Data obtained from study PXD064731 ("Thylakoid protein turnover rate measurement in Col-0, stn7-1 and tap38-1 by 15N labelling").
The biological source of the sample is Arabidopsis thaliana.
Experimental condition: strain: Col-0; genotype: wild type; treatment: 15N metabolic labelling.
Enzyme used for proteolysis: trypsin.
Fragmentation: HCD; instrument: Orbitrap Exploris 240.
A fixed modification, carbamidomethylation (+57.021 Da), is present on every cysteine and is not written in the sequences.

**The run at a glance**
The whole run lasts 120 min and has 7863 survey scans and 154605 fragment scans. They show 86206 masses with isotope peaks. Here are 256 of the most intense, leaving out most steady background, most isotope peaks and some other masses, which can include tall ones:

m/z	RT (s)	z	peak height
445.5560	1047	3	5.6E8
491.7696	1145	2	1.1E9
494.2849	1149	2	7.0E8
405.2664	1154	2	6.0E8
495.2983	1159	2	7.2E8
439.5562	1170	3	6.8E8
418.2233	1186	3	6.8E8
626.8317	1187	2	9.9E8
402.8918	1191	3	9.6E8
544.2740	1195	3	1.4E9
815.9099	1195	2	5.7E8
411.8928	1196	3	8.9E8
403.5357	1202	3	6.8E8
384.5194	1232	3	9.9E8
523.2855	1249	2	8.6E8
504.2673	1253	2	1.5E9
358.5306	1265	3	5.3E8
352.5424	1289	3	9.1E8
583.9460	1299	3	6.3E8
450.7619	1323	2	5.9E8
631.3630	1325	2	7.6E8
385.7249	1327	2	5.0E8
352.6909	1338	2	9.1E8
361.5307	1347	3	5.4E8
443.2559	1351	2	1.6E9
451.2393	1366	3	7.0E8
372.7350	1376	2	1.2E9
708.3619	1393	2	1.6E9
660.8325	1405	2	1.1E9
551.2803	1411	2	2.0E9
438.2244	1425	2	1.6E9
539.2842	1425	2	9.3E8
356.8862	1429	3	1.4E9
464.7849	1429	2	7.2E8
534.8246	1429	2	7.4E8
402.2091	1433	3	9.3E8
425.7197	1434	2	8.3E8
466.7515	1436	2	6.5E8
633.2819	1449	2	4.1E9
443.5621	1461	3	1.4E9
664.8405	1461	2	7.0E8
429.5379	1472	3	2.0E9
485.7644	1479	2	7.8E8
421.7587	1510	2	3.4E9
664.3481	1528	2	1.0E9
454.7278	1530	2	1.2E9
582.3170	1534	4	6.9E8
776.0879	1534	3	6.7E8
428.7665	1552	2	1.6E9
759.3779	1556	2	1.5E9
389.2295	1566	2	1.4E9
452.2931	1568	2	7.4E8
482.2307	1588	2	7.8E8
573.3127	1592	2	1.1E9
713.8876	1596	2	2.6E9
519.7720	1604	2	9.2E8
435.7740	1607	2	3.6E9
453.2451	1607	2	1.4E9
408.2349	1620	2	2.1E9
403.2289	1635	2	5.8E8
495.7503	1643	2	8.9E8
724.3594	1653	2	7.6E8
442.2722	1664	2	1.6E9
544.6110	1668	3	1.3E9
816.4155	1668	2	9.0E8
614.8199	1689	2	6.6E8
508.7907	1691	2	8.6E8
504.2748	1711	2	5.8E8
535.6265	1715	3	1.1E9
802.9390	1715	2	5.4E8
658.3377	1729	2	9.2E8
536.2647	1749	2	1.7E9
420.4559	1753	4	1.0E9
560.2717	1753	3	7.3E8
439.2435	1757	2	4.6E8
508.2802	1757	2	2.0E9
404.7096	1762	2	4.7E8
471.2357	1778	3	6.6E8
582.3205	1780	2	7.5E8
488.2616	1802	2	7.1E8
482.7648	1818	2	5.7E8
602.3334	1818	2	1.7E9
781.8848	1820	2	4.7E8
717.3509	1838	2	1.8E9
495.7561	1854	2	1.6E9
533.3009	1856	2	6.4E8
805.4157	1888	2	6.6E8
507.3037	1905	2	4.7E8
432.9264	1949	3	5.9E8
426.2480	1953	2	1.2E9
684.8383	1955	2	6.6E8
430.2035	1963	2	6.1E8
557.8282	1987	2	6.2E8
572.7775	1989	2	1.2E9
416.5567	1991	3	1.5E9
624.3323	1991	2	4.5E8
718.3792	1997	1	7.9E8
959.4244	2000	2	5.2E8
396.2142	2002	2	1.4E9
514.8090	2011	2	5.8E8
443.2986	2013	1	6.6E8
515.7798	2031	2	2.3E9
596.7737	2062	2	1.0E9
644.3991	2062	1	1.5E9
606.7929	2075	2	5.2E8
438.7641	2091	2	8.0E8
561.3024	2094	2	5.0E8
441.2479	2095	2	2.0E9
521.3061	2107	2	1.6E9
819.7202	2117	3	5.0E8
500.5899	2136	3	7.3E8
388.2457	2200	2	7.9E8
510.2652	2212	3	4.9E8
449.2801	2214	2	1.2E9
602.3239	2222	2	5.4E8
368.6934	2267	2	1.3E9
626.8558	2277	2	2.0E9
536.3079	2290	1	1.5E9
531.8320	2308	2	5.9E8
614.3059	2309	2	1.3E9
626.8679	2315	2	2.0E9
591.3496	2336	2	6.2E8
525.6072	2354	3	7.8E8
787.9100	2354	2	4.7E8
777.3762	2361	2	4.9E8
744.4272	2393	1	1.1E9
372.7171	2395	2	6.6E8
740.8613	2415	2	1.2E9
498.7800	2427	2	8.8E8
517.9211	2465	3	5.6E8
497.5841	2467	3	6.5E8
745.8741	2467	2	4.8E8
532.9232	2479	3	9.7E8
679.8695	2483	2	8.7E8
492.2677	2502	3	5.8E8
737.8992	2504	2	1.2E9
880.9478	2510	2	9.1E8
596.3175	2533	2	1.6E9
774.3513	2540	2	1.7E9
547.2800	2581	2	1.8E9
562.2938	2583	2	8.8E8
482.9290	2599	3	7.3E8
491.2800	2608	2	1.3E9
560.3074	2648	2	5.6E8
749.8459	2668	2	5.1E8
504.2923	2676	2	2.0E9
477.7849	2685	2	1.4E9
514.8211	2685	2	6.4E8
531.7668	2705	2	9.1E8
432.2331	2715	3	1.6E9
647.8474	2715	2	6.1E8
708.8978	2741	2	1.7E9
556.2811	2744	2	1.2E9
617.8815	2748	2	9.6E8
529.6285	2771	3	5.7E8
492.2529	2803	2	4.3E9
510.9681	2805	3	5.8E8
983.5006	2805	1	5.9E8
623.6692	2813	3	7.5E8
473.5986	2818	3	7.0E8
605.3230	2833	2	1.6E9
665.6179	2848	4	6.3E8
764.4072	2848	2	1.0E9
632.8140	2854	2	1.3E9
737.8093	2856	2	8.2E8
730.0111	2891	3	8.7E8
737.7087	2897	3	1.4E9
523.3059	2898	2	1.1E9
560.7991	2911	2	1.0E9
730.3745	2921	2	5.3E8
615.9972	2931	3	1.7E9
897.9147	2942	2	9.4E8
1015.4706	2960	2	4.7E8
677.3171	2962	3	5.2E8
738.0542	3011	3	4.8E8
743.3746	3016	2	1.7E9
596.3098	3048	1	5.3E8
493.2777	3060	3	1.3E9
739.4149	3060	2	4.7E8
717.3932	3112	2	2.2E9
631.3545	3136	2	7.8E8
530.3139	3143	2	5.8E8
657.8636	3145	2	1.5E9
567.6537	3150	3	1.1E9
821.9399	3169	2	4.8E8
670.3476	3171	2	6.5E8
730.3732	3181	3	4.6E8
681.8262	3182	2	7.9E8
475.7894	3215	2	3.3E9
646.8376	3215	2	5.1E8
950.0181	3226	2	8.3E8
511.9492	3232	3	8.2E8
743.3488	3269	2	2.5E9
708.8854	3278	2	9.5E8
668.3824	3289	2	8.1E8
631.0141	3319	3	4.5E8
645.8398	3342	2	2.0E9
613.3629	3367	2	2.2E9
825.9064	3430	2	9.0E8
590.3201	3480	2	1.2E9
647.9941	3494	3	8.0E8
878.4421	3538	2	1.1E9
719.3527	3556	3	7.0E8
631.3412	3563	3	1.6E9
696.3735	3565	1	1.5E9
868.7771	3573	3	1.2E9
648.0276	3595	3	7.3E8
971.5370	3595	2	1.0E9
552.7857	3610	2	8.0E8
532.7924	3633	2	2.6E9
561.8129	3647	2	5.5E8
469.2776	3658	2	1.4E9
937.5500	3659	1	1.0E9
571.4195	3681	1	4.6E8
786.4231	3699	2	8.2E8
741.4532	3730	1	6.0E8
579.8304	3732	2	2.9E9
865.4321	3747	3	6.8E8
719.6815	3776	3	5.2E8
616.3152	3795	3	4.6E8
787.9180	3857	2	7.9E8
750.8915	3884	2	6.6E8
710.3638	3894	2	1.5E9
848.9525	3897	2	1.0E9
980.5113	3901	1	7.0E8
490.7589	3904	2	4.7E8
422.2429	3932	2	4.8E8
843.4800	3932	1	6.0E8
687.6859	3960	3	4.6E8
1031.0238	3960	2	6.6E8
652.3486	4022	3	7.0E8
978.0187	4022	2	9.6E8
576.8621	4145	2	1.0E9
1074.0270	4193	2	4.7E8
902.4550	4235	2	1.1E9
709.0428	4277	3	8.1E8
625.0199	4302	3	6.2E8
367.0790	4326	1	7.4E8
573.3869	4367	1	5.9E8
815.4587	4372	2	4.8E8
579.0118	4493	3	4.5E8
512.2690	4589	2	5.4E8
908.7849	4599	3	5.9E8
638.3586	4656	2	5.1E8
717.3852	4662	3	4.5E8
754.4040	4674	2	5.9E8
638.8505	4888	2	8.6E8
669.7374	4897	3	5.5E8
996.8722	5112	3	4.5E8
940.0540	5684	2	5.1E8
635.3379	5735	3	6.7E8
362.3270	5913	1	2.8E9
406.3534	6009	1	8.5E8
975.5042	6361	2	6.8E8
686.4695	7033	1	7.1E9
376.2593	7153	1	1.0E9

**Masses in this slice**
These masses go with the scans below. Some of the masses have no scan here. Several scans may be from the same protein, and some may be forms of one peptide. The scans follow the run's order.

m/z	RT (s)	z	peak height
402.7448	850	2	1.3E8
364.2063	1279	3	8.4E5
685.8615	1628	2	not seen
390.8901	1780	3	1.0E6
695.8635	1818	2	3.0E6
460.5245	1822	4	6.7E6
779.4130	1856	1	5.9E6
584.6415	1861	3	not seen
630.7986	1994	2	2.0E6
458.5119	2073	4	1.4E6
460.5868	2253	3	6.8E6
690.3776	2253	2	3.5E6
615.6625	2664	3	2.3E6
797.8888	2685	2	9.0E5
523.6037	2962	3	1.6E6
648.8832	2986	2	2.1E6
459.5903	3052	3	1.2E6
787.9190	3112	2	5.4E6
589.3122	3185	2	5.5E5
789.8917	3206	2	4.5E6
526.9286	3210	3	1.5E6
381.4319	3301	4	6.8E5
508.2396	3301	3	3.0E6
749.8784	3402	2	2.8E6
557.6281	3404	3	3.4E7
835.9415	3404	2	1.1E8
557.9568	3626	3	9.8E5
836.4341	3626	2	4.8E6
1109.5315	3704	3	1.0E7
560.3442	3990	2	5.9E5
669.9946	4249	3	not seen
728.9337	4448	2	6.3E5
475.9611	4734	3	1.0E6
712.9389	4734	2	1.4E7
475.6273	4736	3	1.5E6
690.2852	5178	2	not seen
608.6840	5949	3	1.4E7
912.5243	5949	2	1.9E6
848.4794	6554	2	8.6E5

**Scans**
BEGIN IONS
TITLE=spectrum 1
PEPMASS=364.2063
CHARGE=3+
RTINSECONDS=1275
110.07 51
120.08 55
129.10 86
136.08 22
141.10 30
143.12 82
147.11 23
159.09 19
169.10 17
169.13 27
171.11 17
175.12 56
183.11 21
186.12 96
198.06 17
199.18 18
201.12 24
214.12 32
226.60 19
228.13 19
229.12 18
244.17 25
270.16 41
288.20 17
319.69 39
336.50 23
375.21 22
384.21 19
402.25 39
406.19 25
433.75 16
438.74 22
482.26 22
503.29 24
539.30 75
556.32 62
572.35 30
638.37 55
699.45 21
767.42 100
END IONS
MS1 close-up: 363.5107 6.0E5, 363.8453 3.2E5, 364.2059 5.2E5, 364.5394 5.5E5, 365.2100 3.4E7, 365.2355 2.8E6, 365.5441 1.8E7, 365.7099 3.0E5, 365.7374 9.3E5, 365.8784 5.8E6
Top candidate: LMM[Oxidation]IVDKPK (more likely than not); else LM[Oxidation]MIVDKPK (less likely)
Positional isomers that this scan does not fully resolve.
Fragment assignments (best match): 129.10 (y1-18), 147.11 (y1), 244.17 (y2), 699.45 (y6)

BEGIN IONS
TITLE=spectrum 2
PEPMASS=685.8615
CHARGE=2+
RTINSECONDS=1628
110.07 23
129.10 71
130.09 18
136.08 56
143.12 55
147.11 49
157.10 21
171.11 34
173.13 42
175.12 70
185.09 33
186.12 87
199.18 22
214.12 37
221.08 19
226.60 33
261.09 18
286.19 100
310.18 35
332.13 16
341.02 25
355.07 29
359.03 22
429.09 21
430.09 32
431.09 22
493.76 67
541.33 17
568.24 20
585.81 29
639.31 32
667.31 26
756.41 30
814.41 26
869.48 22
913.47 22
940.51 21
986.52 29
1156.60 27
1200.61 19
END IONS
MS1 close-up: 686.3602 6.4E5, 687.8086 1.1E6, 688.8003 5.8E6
Top candidate: AVMEALGSHLTNK (highly likely)
Fragment assignments: 110.07 (imm. H), 129.10 (y1-18), 130.09 (y1-17), 143.12 (a2), 147.11 (y1), 171.11 (b2), 756.41 (y7), 869.48 (y8), 940.51 (y9), 1200.61 (y11)

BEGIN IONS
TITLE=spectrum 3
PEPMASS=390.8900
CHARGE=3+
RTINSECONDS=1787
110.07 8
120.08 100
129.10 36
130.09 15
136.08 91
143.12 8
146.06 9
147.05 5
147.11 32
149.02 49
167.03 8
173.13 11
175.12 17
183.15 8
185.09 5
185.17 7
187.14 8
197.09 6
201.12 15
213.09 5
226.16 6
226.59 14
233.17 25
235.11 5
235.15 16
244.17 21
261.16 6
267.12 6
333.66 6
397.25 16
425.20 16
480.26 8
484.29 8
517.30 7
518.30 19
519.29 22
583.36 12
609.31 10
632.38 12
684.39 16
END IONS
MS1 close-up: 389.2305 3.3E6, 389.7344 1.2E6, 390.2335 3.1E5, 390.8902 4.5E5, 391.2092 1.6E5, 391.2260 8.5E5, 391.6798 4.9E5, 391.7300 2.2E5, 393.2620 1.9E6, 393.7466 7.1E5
Top candidate: YVDPLVSHLK (highly likely)
Fragment assignments: 110.07 (imm. H), 129.10 (y1-18), 130.09 (y1-17), 136.08 (imm. Y), 147.11 (y1), 235.15 (a2), 397.25 (y3), 484.29 (y4), 583.36 (y5)

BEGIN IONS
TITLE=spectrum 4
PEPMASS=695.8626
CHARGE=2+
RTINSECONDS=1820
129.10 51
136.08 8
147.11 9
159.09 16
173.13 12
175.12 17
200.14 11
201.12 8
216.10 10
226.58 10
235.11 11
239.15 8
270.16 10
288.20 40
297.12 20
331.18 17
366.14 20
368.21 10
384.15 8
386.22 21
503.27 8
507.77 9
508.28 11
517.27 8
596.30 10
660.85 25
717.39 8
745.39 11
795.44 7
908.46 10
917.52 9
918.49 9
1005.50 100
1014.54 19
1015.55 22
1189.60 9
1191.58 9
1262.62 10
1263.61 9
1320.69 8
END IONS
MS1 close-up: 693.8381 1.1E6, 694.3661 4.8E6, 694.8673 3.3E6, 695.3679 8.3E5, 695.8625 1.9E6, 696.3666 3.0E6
Top candidate: KAWPYVQ[Deamidated]NDLR (highly likely)
Fragment assignments: 136.08 (imm. Y), 159.09 (imm. W), 175.12 (y1), 200.14 (b2), 288.20 (y2), 368.21 (b3-18), 386.22 (b3), 517.27 (y4), 596.30 (y9^2), 745.39 (y6), 908.46 (y7), 1005.50 (y8), 1191.58 (y9), 1262.62 (y10)

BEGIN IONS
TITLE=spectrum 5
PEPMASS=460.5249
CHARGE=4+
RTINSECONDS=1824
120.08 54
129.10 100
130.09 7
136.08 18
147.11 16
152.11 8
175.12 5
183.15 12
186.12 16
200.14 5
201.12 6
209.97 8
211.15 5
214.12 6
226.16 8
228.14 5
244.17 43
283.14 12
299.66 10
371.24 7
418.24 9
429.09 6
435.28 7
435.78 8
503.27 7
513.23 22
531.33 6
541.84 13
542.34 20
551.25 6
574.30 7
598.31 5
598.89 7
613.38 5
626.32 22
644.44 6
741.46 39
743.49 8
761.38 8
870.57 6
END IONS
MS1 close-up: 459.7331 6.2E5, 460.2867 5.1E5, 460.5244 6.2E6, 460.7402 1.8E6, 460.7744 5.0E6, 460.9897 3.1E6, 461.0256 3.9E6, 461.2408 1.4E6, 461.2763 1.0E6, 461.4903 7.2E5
Top candidate: ESAKDIINVKPLIDRK (highly likely)
Fragment assignments: 129.10 (y1-18), 130.09 (y1-17), 147.11 (y1), 152.11 (y2^2), 371.24 (y6^2), 418.24 (y3), 435.28 (y7^2), 513.23 (b5-18), 531.33 (y4), 541.84 (y9^2), 626.32 (b6-18), 741.46 (y6)

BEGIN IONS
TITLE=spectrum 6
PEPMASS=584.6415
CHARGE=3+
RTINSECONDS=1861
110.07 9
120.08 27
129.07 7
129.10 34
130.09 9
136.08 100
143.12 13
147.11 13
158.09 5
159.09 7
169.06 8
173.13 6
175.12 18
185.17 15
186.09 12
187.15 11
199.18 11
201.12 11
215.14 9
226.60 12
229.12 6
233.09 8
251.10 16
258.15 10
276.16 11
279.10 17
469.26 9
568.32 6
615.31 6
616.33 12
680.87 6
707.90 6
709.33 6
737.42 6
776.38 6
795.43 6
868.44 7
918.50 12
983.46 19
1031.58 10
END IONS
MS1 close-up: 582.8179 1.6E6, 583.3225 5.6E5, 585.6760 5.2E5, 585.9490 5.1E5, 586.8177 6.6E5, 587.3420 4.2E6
Top candidate: YDLN[Deamidated]TIISSKPKDEK (highly likely)
Fragment assignments: 129.10 (y1-18), 130.09 (y1-17), 136.08 (imm. Y), 147.11 (y1), 173.13 (int(IS-28)), 187.15 (int(TI-28)), 201.12 (int(IS)), 215.14 (int(TI)), 229.12 (int(DL)), 251.10 (a2), 258.15 (y2-18), 276.16 (y2), 279.10 (b2), 616.33 (y5), 680.87 (y12^2), 737.42 (y13^2), 918.50 (y8), 1031.58 (y9)

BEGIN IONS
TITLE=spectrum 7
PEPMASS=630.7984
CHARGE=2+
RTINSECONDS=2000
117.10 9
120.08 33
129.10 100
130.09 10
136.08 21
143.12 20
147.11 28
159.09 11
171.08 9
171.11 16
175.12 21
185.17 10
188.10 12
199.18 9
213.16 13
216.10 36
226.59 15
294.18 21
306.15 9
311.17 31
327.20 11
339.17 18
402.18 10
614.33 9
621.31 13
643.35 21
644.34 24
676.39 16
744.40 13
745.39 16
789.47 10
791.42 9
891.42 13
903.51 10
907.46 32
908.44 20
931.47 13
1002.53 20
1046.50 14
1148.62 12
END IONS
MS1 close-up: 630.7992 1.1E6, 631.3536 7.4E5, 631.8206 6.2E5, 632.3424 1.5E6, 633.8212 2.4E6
Top candidate: TNDWTPLEER (highly likely)
Fragment assignments: 159.09 (imm. W), 175.12 (y1), 188.10 (a2), 216.10 (b2), 643.35 (y5), 744.40 (y6)

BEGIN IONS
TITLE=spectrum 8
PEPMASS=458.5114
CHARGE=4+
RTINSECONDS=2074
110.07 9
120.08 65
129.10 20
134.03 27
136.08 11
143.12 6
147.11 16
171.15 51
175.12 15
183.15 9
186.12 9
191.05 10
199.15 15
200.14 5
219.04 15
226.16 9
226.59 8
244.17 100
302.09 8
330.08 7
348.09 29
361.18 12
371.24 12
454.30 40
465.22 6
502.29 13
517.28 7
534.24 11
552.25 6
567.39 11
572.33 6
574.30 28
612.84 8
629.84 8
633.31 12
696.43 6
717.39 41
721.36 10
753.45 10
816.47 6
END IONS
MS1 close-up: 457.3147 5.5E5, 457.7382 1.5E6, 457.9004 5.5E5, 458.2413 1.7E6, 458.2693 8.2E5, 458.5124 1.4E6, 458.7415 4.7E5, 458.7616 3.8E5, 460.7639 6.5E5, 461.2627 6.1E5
Top candidate: ALHSVVSGLRDPDLPVR (about even)
Fragment assignments: 110.07 (imm. H), 175.12 (y1), 186.12 (y3^2), 371.24 (y3), 502.29 (b10-17^2), 612.84 (y11^2)

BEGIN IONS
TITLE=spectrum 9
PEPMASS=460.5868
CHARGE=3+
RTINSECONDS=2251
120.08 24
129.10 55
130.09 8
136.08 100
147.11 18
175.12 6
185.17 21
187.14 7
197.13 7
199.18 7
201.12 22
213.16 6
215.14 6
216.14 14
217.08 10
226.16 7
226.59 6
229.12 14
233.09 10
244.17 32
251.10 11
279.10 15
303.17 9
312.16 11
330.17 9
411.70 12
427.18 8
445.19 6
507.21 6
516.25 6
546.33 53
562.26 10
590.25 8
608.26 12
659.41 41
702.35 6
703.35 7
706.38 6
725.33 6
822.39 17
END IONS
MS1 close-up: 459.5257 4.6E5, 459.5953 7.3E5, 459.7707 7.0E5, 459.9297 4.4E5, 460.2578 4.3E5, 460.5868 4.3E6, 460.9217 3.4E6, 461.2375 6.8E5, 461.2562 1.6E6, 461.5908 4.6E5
Relative to scan 6, the neutral mass is about 372.16 Da lighter. Recurring here: scan 6's b2 and y1. Moved by the same mass: that scan's y5 to 244.17 (y2 here), y8 to 546.33 (y5 here), y9 to 659.41 (y6 here).
Top candidate: YDLN[Deamidated]TIISSKPK (highly likely)
Fragment assignments: 129.10 (y1-18), 130.09 (y1-17), 136.08 (imm. Y), 147.11 (y1), 187.14 (int(TI-28)), 197.13 (int(TI-18)), 201.12 (int(IS)), 215.14 (int(TI)), 216.14 (int(SK)), 217.08 (int(N[Deamidated]T)), 226.16 (y2-18), 229.12 (int(DL)), 244.17 (y2), 251.10 (a2), 279.10 (b2), 303.17 (int(SSK)), 312.16 (int(LN[Deamidated]T-18)), 330.17 (int(LN[Deamidated]T)), 507.21 (b4), 546.33 (y5), 590.25 (b5-18), 608.26 (b5), 659.41 (y6)

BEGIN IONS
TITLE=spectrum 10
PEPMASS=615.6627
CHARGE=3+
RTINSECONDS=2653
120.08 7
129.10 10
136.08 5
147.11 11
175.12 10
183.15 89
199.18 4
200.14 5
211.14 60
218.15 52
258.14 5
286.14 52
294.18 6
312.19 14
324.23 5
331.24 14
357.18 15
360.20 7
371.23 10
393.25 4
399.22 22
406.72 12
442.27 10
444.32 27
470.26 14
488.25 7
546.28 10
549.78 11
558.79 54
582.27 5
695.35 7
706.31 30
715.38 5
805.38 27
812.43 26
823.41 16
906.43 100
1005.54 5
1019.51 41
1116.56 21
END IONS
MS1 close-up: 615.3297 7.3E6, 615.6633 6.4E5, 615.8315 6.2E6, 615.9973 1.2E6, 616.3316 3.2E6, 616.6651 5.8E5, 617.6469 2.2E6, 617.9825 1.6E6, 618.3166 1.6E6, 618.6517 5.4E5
Top candidate: DRFYLQPLPPTEAAAR (highly likely)
Fragment assignments: 120.08 (imm. F), 136.08 (imm. Y), 175.12 (y1), 406.72 (y8^2), 582.27 (b4), 695.35 (b5), 715.38 (y7), 812.43 (y8), 823.41 (b6), 1005.54 (y10-17)

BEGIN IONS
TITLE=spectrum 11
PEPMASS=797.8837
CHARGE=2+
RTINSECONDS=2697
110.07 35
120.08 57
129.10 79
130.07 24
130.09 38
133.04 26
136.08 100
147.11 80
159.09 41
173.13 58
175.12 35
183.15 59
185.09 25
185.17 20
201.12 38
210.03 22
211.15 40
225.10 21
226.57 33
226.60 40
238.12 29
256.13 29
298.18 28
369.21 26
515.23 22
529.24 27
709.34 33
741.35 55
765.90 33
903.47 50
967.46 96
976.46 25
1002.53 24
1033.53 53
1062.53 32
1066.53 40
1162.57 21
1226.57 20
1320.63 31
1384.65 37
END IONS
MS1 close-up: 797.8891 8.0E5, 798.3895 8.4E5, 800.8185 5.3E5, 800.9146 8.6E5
Top candidate: LPSACVGDMVM[Oxidation]ATVK (about even); else LPSACVGDM[Oxidation]VMATVK (about even)
Positional isomers that this scan does not fully resolve.
Fragment assignments (best match): 129.10 (y1-18), 130.09 (y1-17), 133.04 (imm. C(cam)), 147.11 (y1), 183.15 (a2), 211.15 (b2), 238.12 (int(PSA-18)), 256.13 (int(PSA)), 298.18 (b3), 369.21 (b4), 515.23 (int(PSACV)), 529.24 (b5), 709.34 (y14-64^2), 741.35 (y14^2), 765.90 (precursor-64^2), 903.47 (y9-64), 967.46 (y9), 1002.53 (y10-64), 1066.53 (y10), 1226.57 (y11), 1320.63 (y13-64), 1384.65 (y13)

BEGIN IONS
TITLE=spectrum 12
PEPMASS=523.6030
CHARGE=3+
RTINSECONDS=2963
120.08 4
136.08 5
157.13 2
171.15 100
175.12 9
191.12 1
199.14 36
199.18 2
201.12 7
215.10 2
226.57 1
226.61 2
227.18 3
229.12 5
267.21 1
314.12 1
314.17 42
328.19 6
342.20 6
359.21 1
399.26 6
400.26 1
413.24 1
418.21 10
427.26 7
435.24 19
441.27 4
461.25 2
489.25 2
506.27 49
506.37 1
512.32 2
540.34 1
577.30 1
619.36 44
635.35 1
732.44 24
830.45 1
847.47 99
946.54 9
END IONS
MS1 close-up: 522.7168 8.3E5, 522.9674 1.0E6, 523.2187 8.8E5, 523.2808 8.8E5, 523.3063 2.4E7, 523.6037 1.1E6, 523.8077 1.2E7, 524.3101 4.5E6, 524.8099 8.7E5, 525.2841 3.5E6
Top candidate: not identified

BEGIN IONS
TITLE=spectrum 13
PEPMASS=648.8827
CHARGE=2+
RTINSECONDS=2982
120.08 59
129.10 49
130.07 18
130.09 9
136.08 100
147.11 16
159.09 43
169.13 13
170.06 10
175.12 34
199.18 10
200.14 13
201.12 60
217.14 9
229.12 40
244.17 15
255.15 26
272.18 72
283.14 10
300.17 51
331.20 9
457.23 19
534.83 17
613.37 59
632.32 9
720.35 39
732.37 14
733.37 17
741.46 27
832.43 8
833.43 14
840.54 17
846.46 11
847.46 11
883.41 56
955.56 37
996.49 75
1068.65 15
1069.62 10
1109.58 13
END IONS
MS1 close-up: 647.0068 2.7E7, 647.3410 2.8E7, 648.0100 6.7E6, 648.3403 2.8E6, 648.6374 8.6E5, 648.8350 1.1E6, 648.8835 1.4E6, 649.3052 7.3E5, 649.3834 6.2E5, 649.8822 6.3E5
Top candidate: DIIN[Deamidated]VKPLIDR (almost certain)
Fragment assignments: 175.12 (y1), 201.12 (a2), 229.12 (b2), 457.23 (b4), 534.83 (y9^2), 613.37 (y5), 741.46 (y6), 840.54 (y7), 955.56 (y8), 1068.65 (y9)

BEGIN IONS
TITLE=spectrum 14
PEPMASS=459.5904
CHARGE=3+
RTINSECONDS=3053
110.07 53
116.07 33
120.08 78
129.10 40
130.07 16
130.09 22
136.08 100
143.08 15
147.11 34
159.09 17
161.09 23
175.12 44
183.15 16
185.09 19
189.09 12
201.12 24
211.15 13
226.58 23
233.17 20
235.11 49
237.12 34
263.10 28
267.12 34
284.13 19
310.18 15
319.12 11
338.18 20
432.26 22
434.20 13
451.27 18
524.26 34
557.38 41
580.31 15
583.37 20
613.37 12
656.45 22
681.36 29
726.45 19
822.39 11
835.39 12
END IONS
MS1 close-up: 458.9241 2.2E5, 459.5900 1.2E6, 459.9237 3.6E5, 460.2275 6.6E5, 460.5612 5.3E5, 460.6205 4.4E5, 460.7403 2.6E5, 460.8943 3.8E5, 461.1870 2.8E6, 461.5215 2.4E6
Top candidate: STDPIHLLDLPR (highly likely)
Fragment assignments: 110.07 (imm. H), 161.09 (a2), 175.12 (y1), 189.09 (b2), 432.26 (y7^2), 613.37 (y5), 726.45 (y6)
Probable second peptide in the scan: KPLMLITEYLR (3+, m/z 459.60): 451.27 (y3), 580.31 (y4), 583.37 (b5), 681.36 (y5)

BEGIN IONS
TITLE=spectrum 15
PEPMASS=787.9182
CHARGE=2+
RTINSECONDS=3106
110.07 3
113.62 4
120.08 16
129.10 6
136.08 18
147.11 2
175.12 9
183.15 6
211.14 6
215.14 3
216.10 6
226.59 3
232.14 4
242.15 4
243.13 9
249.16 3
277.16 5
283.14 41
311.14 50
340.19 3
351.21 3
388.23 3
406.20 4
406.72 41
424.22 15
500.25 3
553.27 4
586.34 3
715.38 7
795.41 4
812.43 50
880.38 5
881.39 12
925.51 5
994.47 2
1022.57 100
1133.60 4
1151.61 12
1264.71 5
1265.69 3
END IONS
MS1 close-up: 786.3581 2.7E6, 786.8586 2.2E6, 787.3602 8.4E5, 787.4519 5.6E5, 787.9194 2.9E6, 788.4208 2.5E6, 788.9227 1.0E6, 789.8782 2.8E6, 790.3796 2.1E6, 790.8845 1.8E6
Against scan 10, this peptide measures about 270.14 Da lighter. The peaks in common include scan 10's y1, y7, y8 and y8^2. Moved by the same mass: scan 10's b6 to 553.27 (b4 here).
Top candidate: FYLQ[Deamidated]PLPPTEAAAR (almost certain)
Fragment assignments: 120.08 (imm. F), 136.08 (imm. Y), 175.12 (y1), 183.15 (int(PL-28)), 211.14 (int(PL)), 215.14 (int(LQ[Deamidated]-28)), 243.13 (int(LQ[Deamidated])), 249.16 (int(YL-28)), 277.16 (int(YL)), 283.14 (a2), 311.14 (b2), 340.19 (int(LQ[Deamidated]P)), 388.23 (y4), 406.20 (int(YLQ[Deamidated])), 406.72 (y8^2), 424.22 (b3), 500.25 (y5-17), 553.27 (b4), 715.38 (y7), 795.41 (y8-17), 812.43 (y8), 925.51 (y9), 1022.57 (y10), 1133.60 (y11-18), 1151.61 (y11)

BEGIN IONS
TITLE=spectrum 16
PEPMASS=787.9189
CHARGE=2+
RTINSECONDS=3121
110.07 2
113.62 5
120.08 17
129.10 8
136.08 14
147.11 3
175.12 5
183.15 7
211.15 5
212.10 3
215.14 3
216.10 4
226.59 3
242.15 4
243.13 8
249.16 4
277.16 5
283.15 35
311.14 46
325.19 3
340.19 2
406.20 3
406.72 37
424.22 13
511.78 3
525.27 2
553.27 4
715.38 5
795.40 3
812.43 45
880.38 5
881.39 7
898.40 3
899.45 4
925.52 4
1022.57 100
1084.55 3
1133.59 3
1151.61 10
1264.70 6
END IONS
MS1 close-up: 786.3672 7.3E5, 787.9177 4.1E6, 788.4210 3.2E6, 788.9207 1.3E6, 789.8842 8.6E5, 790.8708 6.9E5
Same precursor as scan 15 and at about the same time. The peaks in common include that scan's b4, y1, y7, y8, y8^2, y9, y10 and y11.
Top candidate: FYLQ[Deamidated]PLPPTEAAAR (almost certain)
Fragment assignments: 120.08 (imm. F), 136.08 (imm. Y), 175.12 (y1), 183.15 (int(PL-28)), 211.15 (int(PL)), 215.14 (int(LQ[Deamidated]-28)), 243.13 (int(LQ[Deamidated])), 249.16 (int(YL-28)), 277.16 (int(YL)), 283.15 (a2), 311.14 (b2), 340.19 (int(LQ[Deamidated]P)), 406.20 (int(YLQ[Deamidated])), 406.72 (y8^2), 424.22 (b3), 511.78 (y10^2), 525.27 (a4), 553.27 (b4), 715.38 (y7), 795.40 (y8-17), 812.43 (y8), 925.52 (y9), 1022.57 (y10), 1151.61 (y11), 1264.70 (y12)

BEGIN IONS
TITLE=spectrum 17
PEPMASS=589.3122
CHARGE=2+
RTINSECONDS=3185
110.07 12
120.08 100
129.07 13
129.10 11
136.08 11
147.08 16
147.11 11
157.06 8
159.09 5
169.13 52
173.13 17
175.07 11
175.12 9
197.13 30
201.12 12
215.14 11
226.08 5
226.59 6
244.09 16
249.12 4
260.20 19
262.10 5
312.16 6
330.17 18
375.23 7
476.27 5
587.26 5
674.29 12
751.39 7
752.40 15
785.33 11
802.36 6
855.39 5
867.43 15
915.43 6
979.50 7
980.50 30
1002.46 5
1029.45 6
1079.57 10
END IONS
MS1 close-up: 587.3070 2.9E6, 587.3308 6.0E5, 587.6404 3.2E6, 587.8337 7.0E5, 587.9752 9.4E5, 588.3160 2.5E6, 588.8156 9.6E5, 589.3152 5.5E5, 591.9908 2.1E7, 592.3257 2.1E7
Top candidate: TLDIVCDTLK (almost certain)
Fragment assignments: 129.10 (y1-18), 147.11 (y1), 197.13 (b2-18), 215.14 (b2), 260.20 (y2), 312.16 (b3-18), 330.17 (b3), 476.27 (y4)

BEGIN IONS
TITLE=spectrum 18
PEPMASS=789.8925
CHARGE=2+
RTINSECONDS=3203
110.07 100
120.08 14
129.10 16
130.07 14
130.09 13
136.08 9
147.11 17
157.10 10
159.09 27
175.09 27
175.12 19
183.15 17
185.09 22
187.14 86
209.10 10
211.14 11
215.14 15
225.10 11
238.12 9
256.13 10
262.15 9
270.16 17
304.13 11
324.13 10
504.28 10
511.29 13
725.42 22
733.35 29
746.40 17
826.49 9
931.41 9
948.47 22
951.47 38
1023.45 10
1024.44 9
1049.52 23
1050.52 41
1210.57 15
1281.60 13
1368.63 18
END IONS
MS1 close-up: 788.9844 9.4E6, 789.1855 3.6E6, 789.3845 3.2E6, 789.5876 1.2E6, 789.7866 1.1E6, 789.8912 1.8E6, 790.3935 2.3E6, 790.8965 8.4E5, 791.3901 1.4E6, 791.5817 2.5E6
Top candidate: LPSACVGDMVMATVK (almost certain)
Fragment assignments: 129.10 (y1-18), 130.09 (y1-17), 147.11 (y1), 183.15 (a2), 211.14 (b2), 238.12 (int(PSA-18)), 256.13 (int(PSA)), 304.13 (int(MAT)), 733.35 (y14^2), 931.41 (b9), 951.47 (y9), 1050.52 (y10), 1210.57 (y11), 1281.60 (y12), 1368.63 (y13)

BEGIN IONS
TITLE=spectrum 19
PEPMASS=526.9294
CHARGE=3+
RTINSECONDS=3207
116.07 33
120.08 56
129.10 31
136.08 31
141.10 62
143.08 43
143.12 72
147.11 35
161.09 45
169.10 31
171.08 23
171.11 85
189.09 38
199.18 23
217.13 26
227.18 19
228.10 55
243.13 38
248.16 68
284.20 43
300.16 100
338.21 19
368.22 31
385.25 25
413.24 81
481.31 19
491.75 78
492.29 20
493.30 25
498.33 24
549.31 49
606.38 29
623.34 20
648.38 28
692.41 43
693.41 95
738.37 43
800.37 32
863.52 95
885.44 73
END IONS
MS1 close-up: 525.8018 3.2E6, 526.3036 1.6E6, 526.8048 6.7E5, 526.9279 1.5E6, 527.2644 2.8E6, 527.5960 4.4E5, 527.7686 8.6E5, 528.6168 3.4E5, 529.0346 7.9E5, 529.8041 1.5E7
Top candidate: LPSACVGDMVMATVK (highly likely)
Fragment assignments: 129.10 (y1-18), 147.11 (y1), 549.31 (y5), 648.38 (y6), 800.37 (b8)

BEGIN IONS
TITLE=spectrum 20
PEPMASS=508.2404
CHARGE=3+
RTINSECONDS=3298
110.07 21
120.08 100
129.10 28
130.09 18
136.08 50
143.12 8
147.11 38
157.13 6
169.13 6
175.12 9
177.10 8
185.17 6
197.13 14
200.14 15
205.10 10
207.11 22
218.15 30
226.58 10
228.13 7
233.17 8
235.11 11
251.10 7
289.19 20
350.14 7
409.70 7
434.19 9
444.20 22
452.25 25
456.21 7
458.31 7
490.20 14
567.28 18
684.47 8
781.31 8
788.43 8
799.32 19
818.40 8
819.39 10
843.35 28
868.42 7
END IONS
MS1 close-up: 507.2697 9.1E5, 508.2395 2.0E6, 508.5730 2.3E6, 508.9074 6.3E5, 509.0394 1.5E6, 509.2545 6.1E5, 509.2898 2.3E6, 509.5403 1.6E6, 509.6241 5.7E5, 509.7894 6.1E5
Top candidate: LFDTIDNLDYAAK + an aluminium ion in place of three protons (+23.958 Da) (site open) (highly likely)
Fragment assignments: 120.08 (imm. F), 129.10 (y1-18), 130.09 (y1-17), 136.08 (imm. Y), 147.11 (y1), 200.14 (y2-18), 207.11 (int(YA-28)), 218.15 (y2), 228.13 (int(NL)), 233.17 (a2), 235.11 (int(YA)), 289.19 (y3), 350.14 (int(DYA)), 452.25 (y4), 567.28 (y5), 843.35 (b7)

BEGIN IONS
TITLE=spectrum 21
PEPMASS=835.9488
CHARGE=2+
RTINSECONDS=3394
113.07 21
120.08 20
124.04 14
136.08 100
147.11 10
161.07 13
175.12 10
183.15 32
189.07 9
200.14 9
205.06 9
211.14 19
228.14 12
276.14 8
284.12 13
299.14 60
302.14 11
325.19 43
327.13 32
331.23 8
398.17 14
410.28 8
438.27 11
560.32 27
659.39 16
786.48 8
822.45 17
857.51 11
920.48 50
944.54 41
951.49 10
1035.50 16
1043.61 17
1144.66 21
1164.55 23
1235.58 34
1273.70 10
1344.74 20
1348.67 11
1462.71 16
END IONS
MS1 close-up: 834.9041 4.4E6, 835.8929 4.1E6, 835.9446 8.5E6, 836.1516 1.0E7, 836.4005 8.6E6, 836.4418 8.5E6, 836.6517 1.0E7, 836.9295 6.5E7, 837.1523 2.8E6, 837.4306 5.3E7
Top candidate: YYAETVSALNEVLAK (highly likely)
Fragment assignments: 136.08 (imm. Y), 147.11 (y1), 200.14 (y2-18), 228.14 (int(LN)), 284.12 (int(AET-18)), 299.14 (a2), 302.14 (int(AET)), 327.13 (b2), 331.23 (y3), 398.17 (b3), 786.48 (y7), 857.51 (y8), 944.54 (y9), 1043.61 (y10), 1144.66 (y11), 1273.70 (y12), 1344.74 (y13)
Probable second peptide in the scan: GM[Oxidation]VDSVFQAPMGTGTHHAVLSSYEYVSQGLR (4+, m/z 835.90): 175.12 (y1), 205.06 (b2), 560.32 (y5), 659.39 (y6), 822.45 (y7), 951.49 (y8)

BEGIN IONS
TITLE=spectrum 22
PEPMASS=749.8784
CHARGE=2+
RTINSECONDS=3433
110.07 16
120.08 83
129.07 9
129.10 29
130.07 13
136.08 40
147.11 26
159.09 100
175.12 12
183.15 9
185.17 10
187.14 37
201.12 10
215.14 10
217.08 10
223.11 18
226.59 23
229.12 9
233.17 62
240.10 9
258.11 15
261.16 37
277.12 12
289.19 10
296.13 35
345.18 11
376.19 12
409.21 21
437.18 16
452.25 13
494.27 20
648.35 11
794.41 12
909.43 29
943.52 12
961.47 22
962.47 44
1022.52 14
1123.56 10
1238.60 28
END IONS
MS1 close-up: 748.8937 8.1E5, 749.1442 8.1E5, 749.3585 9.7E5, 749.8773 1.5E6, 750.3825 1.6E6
Relative to scan 20, the neutral mass is about 23.96 Da lighter. The peaks in common include that scan's y1, y3 and y4.
Top candidate: LFDTIDNLDYAAK (almost certain)
Fragment assignments: 120.08 (imm. F), 129.10 (y1-18), 136.08 (imm. Y), 147.11 (y1), 187.14 (int(TI-28)), 201.12 (y2-17), 215.14 (int(TI)), 217.08 (int(DT)), 229.12 (int(ID)), 233.17 (a2), 261.16 (b2), 289.19 (y3), 376.19 (b3), 452.25 (y4), 794.41 (y7), 909.43 (y8), 1022.52 (y9), 1123.56 (y10), 1238.60 (y11)

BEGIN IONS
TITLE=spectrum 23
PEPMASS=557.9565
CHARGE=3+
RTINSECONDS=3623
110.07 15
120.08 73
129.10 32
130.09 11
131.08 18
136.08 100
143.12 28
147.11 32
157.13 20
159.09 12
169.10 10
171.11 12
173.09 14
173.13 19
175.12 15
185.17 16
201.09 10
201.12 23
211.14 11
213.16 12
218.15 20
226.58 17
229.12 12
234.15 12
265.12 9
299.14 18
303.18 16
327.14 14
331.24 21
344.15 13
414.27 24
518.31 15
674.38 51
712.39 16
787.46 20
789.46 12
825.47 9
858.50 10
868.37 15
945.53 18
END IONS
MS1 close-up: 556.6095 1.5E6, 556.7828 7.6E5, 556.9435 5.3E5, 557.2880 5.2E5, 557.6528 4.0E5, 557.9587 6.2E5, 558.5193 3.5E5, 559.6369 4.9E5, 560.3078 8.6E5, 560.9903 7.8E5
Relative to scan 21, this peptide measures about 0.96 Da heavier. Shared peaks include that scan's b2, y1 and y3. Moved by the same mass: that scan's y7 to 787.46, y9 to 945.53.
Top candidate: YYAETVSALN[Deamidated]EVLAK (highly likely)
Fragment assignments: 129.10 (y1-18), 130.09 (y1-17), 136.08 (imm. Y), 147.11 (y1), 173.09 (int(AE-28)), 185.17 (int(VL-28)), 201.09 (int(AE)), 201.12 (y2-17), 213.16 (int(VL)), 218.15 (y2), 229.12 (int(LN[Deamidated])), 299.14 (a2), 327.14 (b2), 331.24 (y3), 344.15 (int(N[Deamidated]EV)), 674.38 (y6), 787.46 (y7), 858.50 (y8), 945.53 (y9)

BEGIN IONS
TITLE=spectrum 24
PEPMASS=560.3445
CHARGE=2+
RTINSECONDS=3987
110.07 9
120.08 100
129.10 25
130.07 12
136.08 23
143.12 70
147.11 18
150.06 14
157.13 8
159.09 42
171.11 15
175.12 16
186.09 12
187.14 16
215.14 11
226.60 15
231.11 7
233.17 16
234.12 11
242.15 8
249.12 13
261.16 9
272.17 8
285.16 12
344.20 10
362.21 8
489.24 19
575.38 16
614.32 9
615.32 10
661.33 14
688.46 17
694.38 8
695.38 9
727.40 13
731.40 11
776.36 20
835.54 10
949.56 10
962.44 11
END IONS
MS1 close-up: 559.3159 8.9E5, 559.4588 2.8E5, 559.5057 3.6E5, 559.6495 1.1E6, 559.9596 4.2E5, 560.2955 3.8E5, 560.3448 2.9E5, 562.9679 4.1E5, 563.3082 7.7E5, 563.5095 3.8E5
Top candidate: GLNFLTLTLK (almost certain)
Fragment assignments: 120.08 (imm. F), 129.10 (y1-18), 143.12 (a2), 147.11 (y1), 171.11 (b2), 285.16 (b3), 344.20 (int(FLT-18)), 362.21 (int(FLT)), 575.38 (y5), 688.46 (y6), 835.54 (y7), 949.56 (y8)

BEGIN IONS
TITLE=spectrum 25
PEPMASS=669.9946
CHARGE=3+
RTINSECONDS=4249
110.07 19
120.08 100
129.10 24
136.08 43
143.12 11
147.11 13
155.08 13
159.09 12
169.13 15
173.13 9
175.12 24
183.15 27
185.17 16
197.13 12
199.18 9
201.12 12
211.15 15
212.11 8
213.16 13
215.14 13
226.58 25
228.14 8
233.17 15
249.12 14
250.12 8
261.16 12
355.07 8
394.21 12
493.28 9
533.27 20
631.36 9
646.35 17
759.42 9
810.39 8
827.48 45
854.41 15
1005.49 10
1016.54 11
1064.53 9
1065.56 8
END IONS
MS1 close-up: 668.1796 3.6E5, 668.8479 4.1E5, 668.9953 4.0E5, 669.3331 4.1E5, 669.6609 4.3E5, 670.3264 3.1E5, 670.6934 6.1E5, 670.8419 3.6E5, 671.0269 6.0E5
Top candidate: EFLSELFHSICNNEIR (about even)
Fragment assignments: 110.07 (imm. H), 120.08 (imm. F), 175.12 (y1), 249.12 (a2), 1005.49 (y8)

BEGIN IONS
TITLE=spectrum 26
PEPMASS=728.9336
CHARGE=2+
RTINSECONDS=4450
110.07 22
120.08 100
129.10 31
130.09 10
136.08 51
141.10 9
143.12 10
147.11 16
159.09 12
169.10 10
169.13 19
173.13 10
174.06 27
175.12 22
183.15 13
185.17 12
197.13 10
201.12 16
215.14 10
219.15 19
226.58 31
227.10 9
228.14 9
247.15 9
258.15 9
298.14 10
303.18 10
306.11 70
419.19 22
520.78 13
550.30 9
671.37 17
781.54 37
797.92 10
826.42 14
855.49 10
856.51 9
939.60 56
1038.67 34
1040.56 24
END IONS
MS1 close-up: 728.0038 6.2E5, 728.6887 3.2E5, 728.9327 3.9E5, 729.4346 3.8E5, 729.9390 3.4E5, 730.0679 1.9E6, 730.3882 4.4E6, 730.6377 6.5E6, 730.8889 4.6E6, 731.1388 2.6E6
Top candidate: SW[Dioxidation]IVGTPLGIIIR (about even)
Fragment assignments: 159.09 (imm. W), 175.12 (y1), 258.15 (int(VGT)), 306.11 (b2), 419.19 (b3), 781.54 (y7), 939.60 (y9), 1038.67 (y10)

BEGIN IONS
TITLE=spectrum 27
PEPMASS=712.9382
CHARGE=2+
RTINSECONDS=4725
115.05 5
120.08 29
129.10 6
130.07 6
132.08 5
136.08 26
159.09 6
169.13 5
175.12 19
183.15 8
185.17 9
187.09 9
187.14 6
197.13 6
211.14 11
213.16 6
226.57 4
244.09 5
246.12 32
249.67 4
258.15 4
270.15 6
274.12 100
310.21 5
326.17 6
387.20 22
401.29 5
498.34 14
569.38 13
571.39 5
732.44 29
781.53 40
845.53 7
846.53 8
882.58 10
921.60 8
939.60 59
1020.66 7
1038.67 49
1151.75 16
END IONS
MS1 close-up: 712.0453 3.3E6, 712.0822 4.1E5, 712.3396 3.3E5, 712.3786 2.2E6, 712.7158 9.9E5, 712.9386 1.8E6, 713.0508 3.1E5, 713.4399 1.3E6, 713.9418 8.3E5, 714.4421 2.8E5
Top candidate: SWIVGTPLGIIIR (almost certain)
Fragment assignments: 159.09 (imm. W), 175.12 (y1), 183.15 (int(PL-28)), 185.17 (int(IV-28)), 211.14 (int(PL)), 213.16 (int(IV)), 246.12 (a2), 258.15 (int(VGT)), 274.12 (b2), 387.20 (b3), 401.29 (y3), 571.39 (y5), 781.53 (y7), 882.58 (y8), 939.60 (y9), 1020.66 (y10-18), 1038.67 (y10), 1151.75 (y11)

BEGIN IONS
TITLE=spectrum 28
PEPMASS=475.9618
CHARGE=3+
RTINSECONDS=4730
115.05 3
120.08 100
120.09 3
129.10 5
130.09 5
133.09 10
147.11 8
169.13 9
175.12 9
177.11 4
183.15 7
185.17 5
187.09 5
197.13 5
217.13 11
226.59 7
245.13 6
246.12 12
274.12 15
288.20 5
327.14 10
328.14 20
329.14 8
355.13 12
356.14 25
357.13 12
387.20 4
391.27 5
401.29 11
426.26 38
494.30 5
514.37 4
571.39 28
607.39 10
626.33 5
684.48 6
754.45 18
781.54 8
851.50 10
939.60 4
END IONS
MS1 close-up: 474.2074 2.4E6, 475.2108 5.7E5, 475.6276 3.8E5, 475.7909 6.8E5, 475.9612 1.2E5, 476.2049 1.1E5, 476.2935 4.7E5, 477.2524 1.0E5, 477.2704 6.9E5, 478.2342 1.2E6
Top candidate: SWIVGTPLGIIIR via the M+1 peak (almost certain)
Fragment assignments: 175.12 (y1), 246.12 (a2), 274.12 (b2), 288.20 (y2), 387.20 (b3), 391.27 (y7^2), 401.29 (y3), 514.37 (y4), 571.39 (y5), 626.33 (b6-18), 684.48 (y6), 781.54 (y7), 939.60 (y9)

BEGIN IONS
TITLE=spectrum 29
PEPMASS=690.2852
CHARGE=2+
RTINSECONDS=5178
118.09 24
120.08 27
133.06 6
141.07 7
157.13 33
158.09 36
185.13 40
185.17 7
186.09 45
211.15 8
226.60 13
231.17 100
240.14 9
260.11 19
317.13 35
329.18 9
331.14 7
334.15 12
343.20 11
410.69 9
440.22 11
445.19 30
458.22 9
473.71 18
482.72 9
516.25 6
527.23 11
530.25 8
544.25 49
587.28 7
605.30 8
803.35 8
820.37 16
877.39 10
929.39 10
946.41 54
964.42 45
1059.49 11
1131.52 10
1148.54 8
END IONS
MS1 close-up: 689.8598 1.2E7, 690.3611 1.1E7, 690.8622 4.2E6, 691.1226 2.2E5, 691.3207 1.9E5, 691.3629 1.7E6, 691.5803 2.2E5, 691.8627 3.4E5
Top candidate: unidentified
Several fragments fit a peptide of similar m/z: NAMQVFEGSLALV (2+, m/z 689.86): 118.09 (y1), 186.09 (b2), 231.17 (y2), 317.13 (b3), 445.19 (b4), 544.25 (b5), 877.39 (b8), 964.42 (b9), 1148.54 (b11)

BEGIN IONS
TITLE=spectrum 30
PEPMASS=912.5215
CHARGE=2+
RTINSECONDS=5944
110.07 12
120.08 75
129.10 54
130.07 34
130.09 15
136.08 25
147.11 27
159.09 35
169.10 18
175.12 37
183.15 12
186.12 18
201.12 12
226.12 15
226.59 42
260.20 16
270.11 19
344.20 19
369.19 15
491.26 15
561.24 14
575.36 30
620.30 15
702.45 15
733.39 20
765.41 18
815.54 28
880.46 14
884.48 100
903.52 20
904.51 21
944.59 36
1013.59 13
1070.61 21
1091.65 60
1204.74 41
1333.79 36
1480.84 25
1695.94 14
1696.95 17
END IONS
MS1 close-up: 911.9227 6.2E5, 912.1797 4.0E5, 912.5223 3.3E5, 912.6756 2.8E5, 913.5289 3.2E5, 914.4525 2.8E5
Top candidate: KGSAFELFELLTSLIR (almost certain)
Fragment assignments: 120.08 (imm. F), 169.10 (b2-17), 175.12 (y1), 186.12 (b2), 201.12 (int(SL)), 344.20 (b4), 491.26 (b5), 620.30 (b6), 702.45 (y6), 733.39 (b7), 815.54 (y7), 880.46 (b8), 903.52 (precursor-18^2), 944.59 (y8), 1091.65 (y9), 1204.74 (y10), 1333.79 (y11), 1480.84 (y12), 1695.94 (y15), 1696.95 (y15 M+1)

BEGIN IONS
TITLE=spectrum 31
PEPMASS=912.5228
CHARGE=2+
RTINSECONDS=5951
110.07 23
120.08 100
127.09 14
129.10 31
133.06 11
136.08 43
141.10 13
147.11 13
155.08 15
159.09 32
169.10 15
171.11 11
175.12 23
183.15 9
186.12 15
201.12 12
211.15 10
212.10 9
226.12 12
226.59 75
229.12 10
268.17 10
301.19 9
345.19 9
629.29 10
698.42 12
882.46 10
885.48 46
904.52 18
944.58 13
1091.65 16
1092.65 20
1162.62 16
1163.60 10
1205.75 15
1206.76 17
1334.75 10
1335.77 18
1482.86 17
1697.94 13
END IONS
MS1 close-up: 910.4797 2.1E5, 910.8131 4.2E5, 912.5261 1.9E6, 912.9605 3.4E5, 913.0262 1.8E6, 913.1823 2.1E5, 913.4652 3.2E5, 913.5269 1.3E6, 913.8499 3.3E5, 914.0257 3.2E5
The same precursor as scan 30 and at about the same time. Recurring here: scan 30's b2, y1, y8 and y9.
Top candidate: KGSAFELFELLTSLIR (highly likely)
Fragment assignments: 120.08 (imm. F), 169.10 (b2-17), 175.12 (y1), 186.12 (b2), 944.58 (y8), 1091.65 (y9), 1092.65 (y9 M+1)

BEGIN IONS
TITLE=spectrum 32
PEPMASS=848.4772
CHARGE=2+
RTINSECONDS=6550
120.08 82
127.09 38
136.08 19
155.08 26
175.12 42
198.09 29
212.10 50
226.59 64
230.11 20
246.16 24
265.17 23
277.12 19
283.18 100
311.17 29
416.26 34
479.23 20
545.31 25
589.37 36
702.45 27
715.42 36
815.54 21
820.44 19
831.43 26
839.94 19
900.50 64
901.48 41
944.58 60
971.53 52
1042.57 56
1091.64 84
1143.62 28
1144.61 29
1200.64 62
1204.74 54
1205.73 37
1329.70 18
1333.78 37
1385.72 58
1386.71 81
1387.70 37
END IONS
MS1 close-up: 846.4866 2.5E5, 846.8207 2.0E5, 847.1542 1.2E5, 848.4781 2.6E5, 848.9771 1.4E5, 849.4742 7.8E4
Relative to scan 30, the neutral mass is about 128.09 Da lighter. Recurring here: scan 30's y1, y6, y7, y8, y9, y10 and y11.
Top candidate: GSAFELFELLTSLIR (almost certain)
Fragment assignments: 120.08 (imm. F), 175.12 (y1), 198.09 (b3-18), 589.37 (y5), 702.45 (y6), 815.54 (y7), 944.58 (y8), 1091.64 (y9), 1204.74 (y10), 1333.78 (y11)

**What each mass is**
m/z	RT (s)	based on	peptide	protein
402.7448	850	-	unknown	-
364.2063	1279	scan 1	LMM[Oxidation]IVDKPK (site uncertain)	Molybdate-anion transporter (I1VCA8)
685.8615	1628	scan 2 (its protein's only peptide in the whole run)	AVMEALGSHLTNK	SHM6 (or a close relative) (rests on one peptide)
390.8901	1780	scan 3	YVDPLVSHLK	SPT6
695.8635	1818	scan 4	KAWPYVQ[Deamidated]NDLR	PSBQ1 (or a close relative)
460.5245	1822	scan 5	ESAKDIINVKPLIDRK	PSBQ1
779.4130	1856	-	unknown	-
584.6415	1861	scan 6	YDLN[Deamidated]TIISSKPKDEK	PSBQ1
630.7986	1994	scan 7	TNDWTPLEER	Molybdate-anion transporter (I1VCA8)
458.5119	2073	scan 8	ALHSVVSGLRDPDLPVR (uncertain)	SAD2, if the peptide is right
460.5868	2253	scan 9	YDLN[Deamidated]TIISSKPK	PSBQ1
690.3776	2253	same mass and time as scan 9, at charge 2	YDLN[Deamidated]TIISSKPK	PSBQ1
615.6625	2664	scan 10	DRFYLQPLPPTEAAAR	PSBQ1
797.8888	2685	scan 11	LPSACVGDMVM[Oxidation]ATVK (site uncertain)	RPL23A
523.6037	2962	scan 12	unknown	-
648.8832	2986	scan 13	DIIN[Deamidated]VKPLIDR	PSBQ1
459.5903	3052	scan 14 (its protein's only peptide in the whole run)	STDPIHLLDLPR	UGT89A2 (rests on one peptide)
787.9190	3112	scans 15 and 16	FYLQ[Deamidated]PLPPTEAAAR	PSBQ1
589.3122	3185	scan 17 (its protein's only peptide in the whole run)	TLDIVCDTLK	E3 ubiquitin-protein ligase SHPRH (A0A5S9X6D0) (rests on one peptide)
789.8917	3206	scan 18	LPSACVGDMVMATVK	RPL23A
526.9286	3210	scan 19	LPSACVGDMVMATVK	RPL23A
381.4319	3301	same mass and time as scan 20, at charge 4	LFDTIDNLDYAAK + an aluminium ion in place of three protons (+23.958 Da) (site open)	PSBQ1
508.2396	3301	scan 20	LFDTIDNLDYAAK + an aluminium ion in place of three protons (+23.958 Da) (site open)	PSBQ1
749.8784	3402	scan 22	LFDTIDNLDYAAK	PSBQ1
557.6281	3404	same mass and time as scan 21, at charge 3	YYAETVSALNEVLAK	PSBQ1
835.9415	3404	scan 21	YYAETVSALNEVLAK	PSBQ1
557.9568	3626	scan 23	YYAETVSALN[Deamidated]EVLAK	PSBQ1
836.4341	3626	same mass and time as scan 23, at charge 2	YYAETVSALN[Deamidated]EVLAK	PSBQ1
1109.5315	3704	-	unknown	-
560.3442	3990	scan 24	GLNFLTLTLK	SPT6
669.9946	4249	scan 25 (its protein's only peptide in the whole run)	EFLSELFHSICNNEIR (uncertain)	GN, if the peptide is right (rests on one peptide)
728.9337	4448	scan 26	SW[Dioxidation]IVGTPLGIIIR (only a guess)	T12C22.21 protein (Q9LPD7), if the peptide is right
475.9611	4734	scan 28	SWIVGTPLGIIIR via the M+1 peak	T12C22.21 protein (Q9LPD7)
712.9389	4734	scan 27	SWIVGTPLGIIIR	T12C22.21 protein (Q9LPD7)
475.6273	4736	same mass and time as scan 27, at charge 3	SWIVGTPLGIIIR	T12C22.21 protein (Q9LPD7)
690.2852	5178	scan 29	unknown	-
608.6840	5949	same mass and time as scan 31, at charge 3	KGSAFELFELLTSLIR	T12C22.21 protein (Q9LPD7)
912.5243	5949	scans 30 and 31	KGSAFELFELLTSLIR	T12C22.21 protein (Q9LPD7)
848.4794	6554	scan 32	GSAFELFELLTSLIR	T12C22.21 protein (Q9LPD7)

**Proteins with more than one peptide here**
- Scans 1 and 7: 2 peptides of Molybdate-anion transporter (At4g27720.1, I1VCA8). These scans cover residues 433-451 of its 460 residues.
- Scans 3 and 24: 2 peptides of Transcription elongation factor SPT6 homolog (SPT6, A8MS85). These scans cover residues 1256-1265 and 1313-1322 of its 1647 residues.
- Scans 4, 5, 6, 9, 10, 13, 15, 16, 20, 21, 22 and 23: 9 peptides of Oxygen-evolving enhancer protein 3-1, chloroplastic (PSBQ1, Q9XFT3). These scans cover residues 111-126, 129-154, 162-176, 186-198 and 208-222 of its 224 residues. 1 of the peptides could also come from a close relative.
- Scans 27, 28, 30, 31 and 32: 3 peptides of T12C22.21 protein (At1g44920, Q9LPD7). These scans cover residues 181-193 and 241-256 of its 258 residues. Scan 26 may belong here too.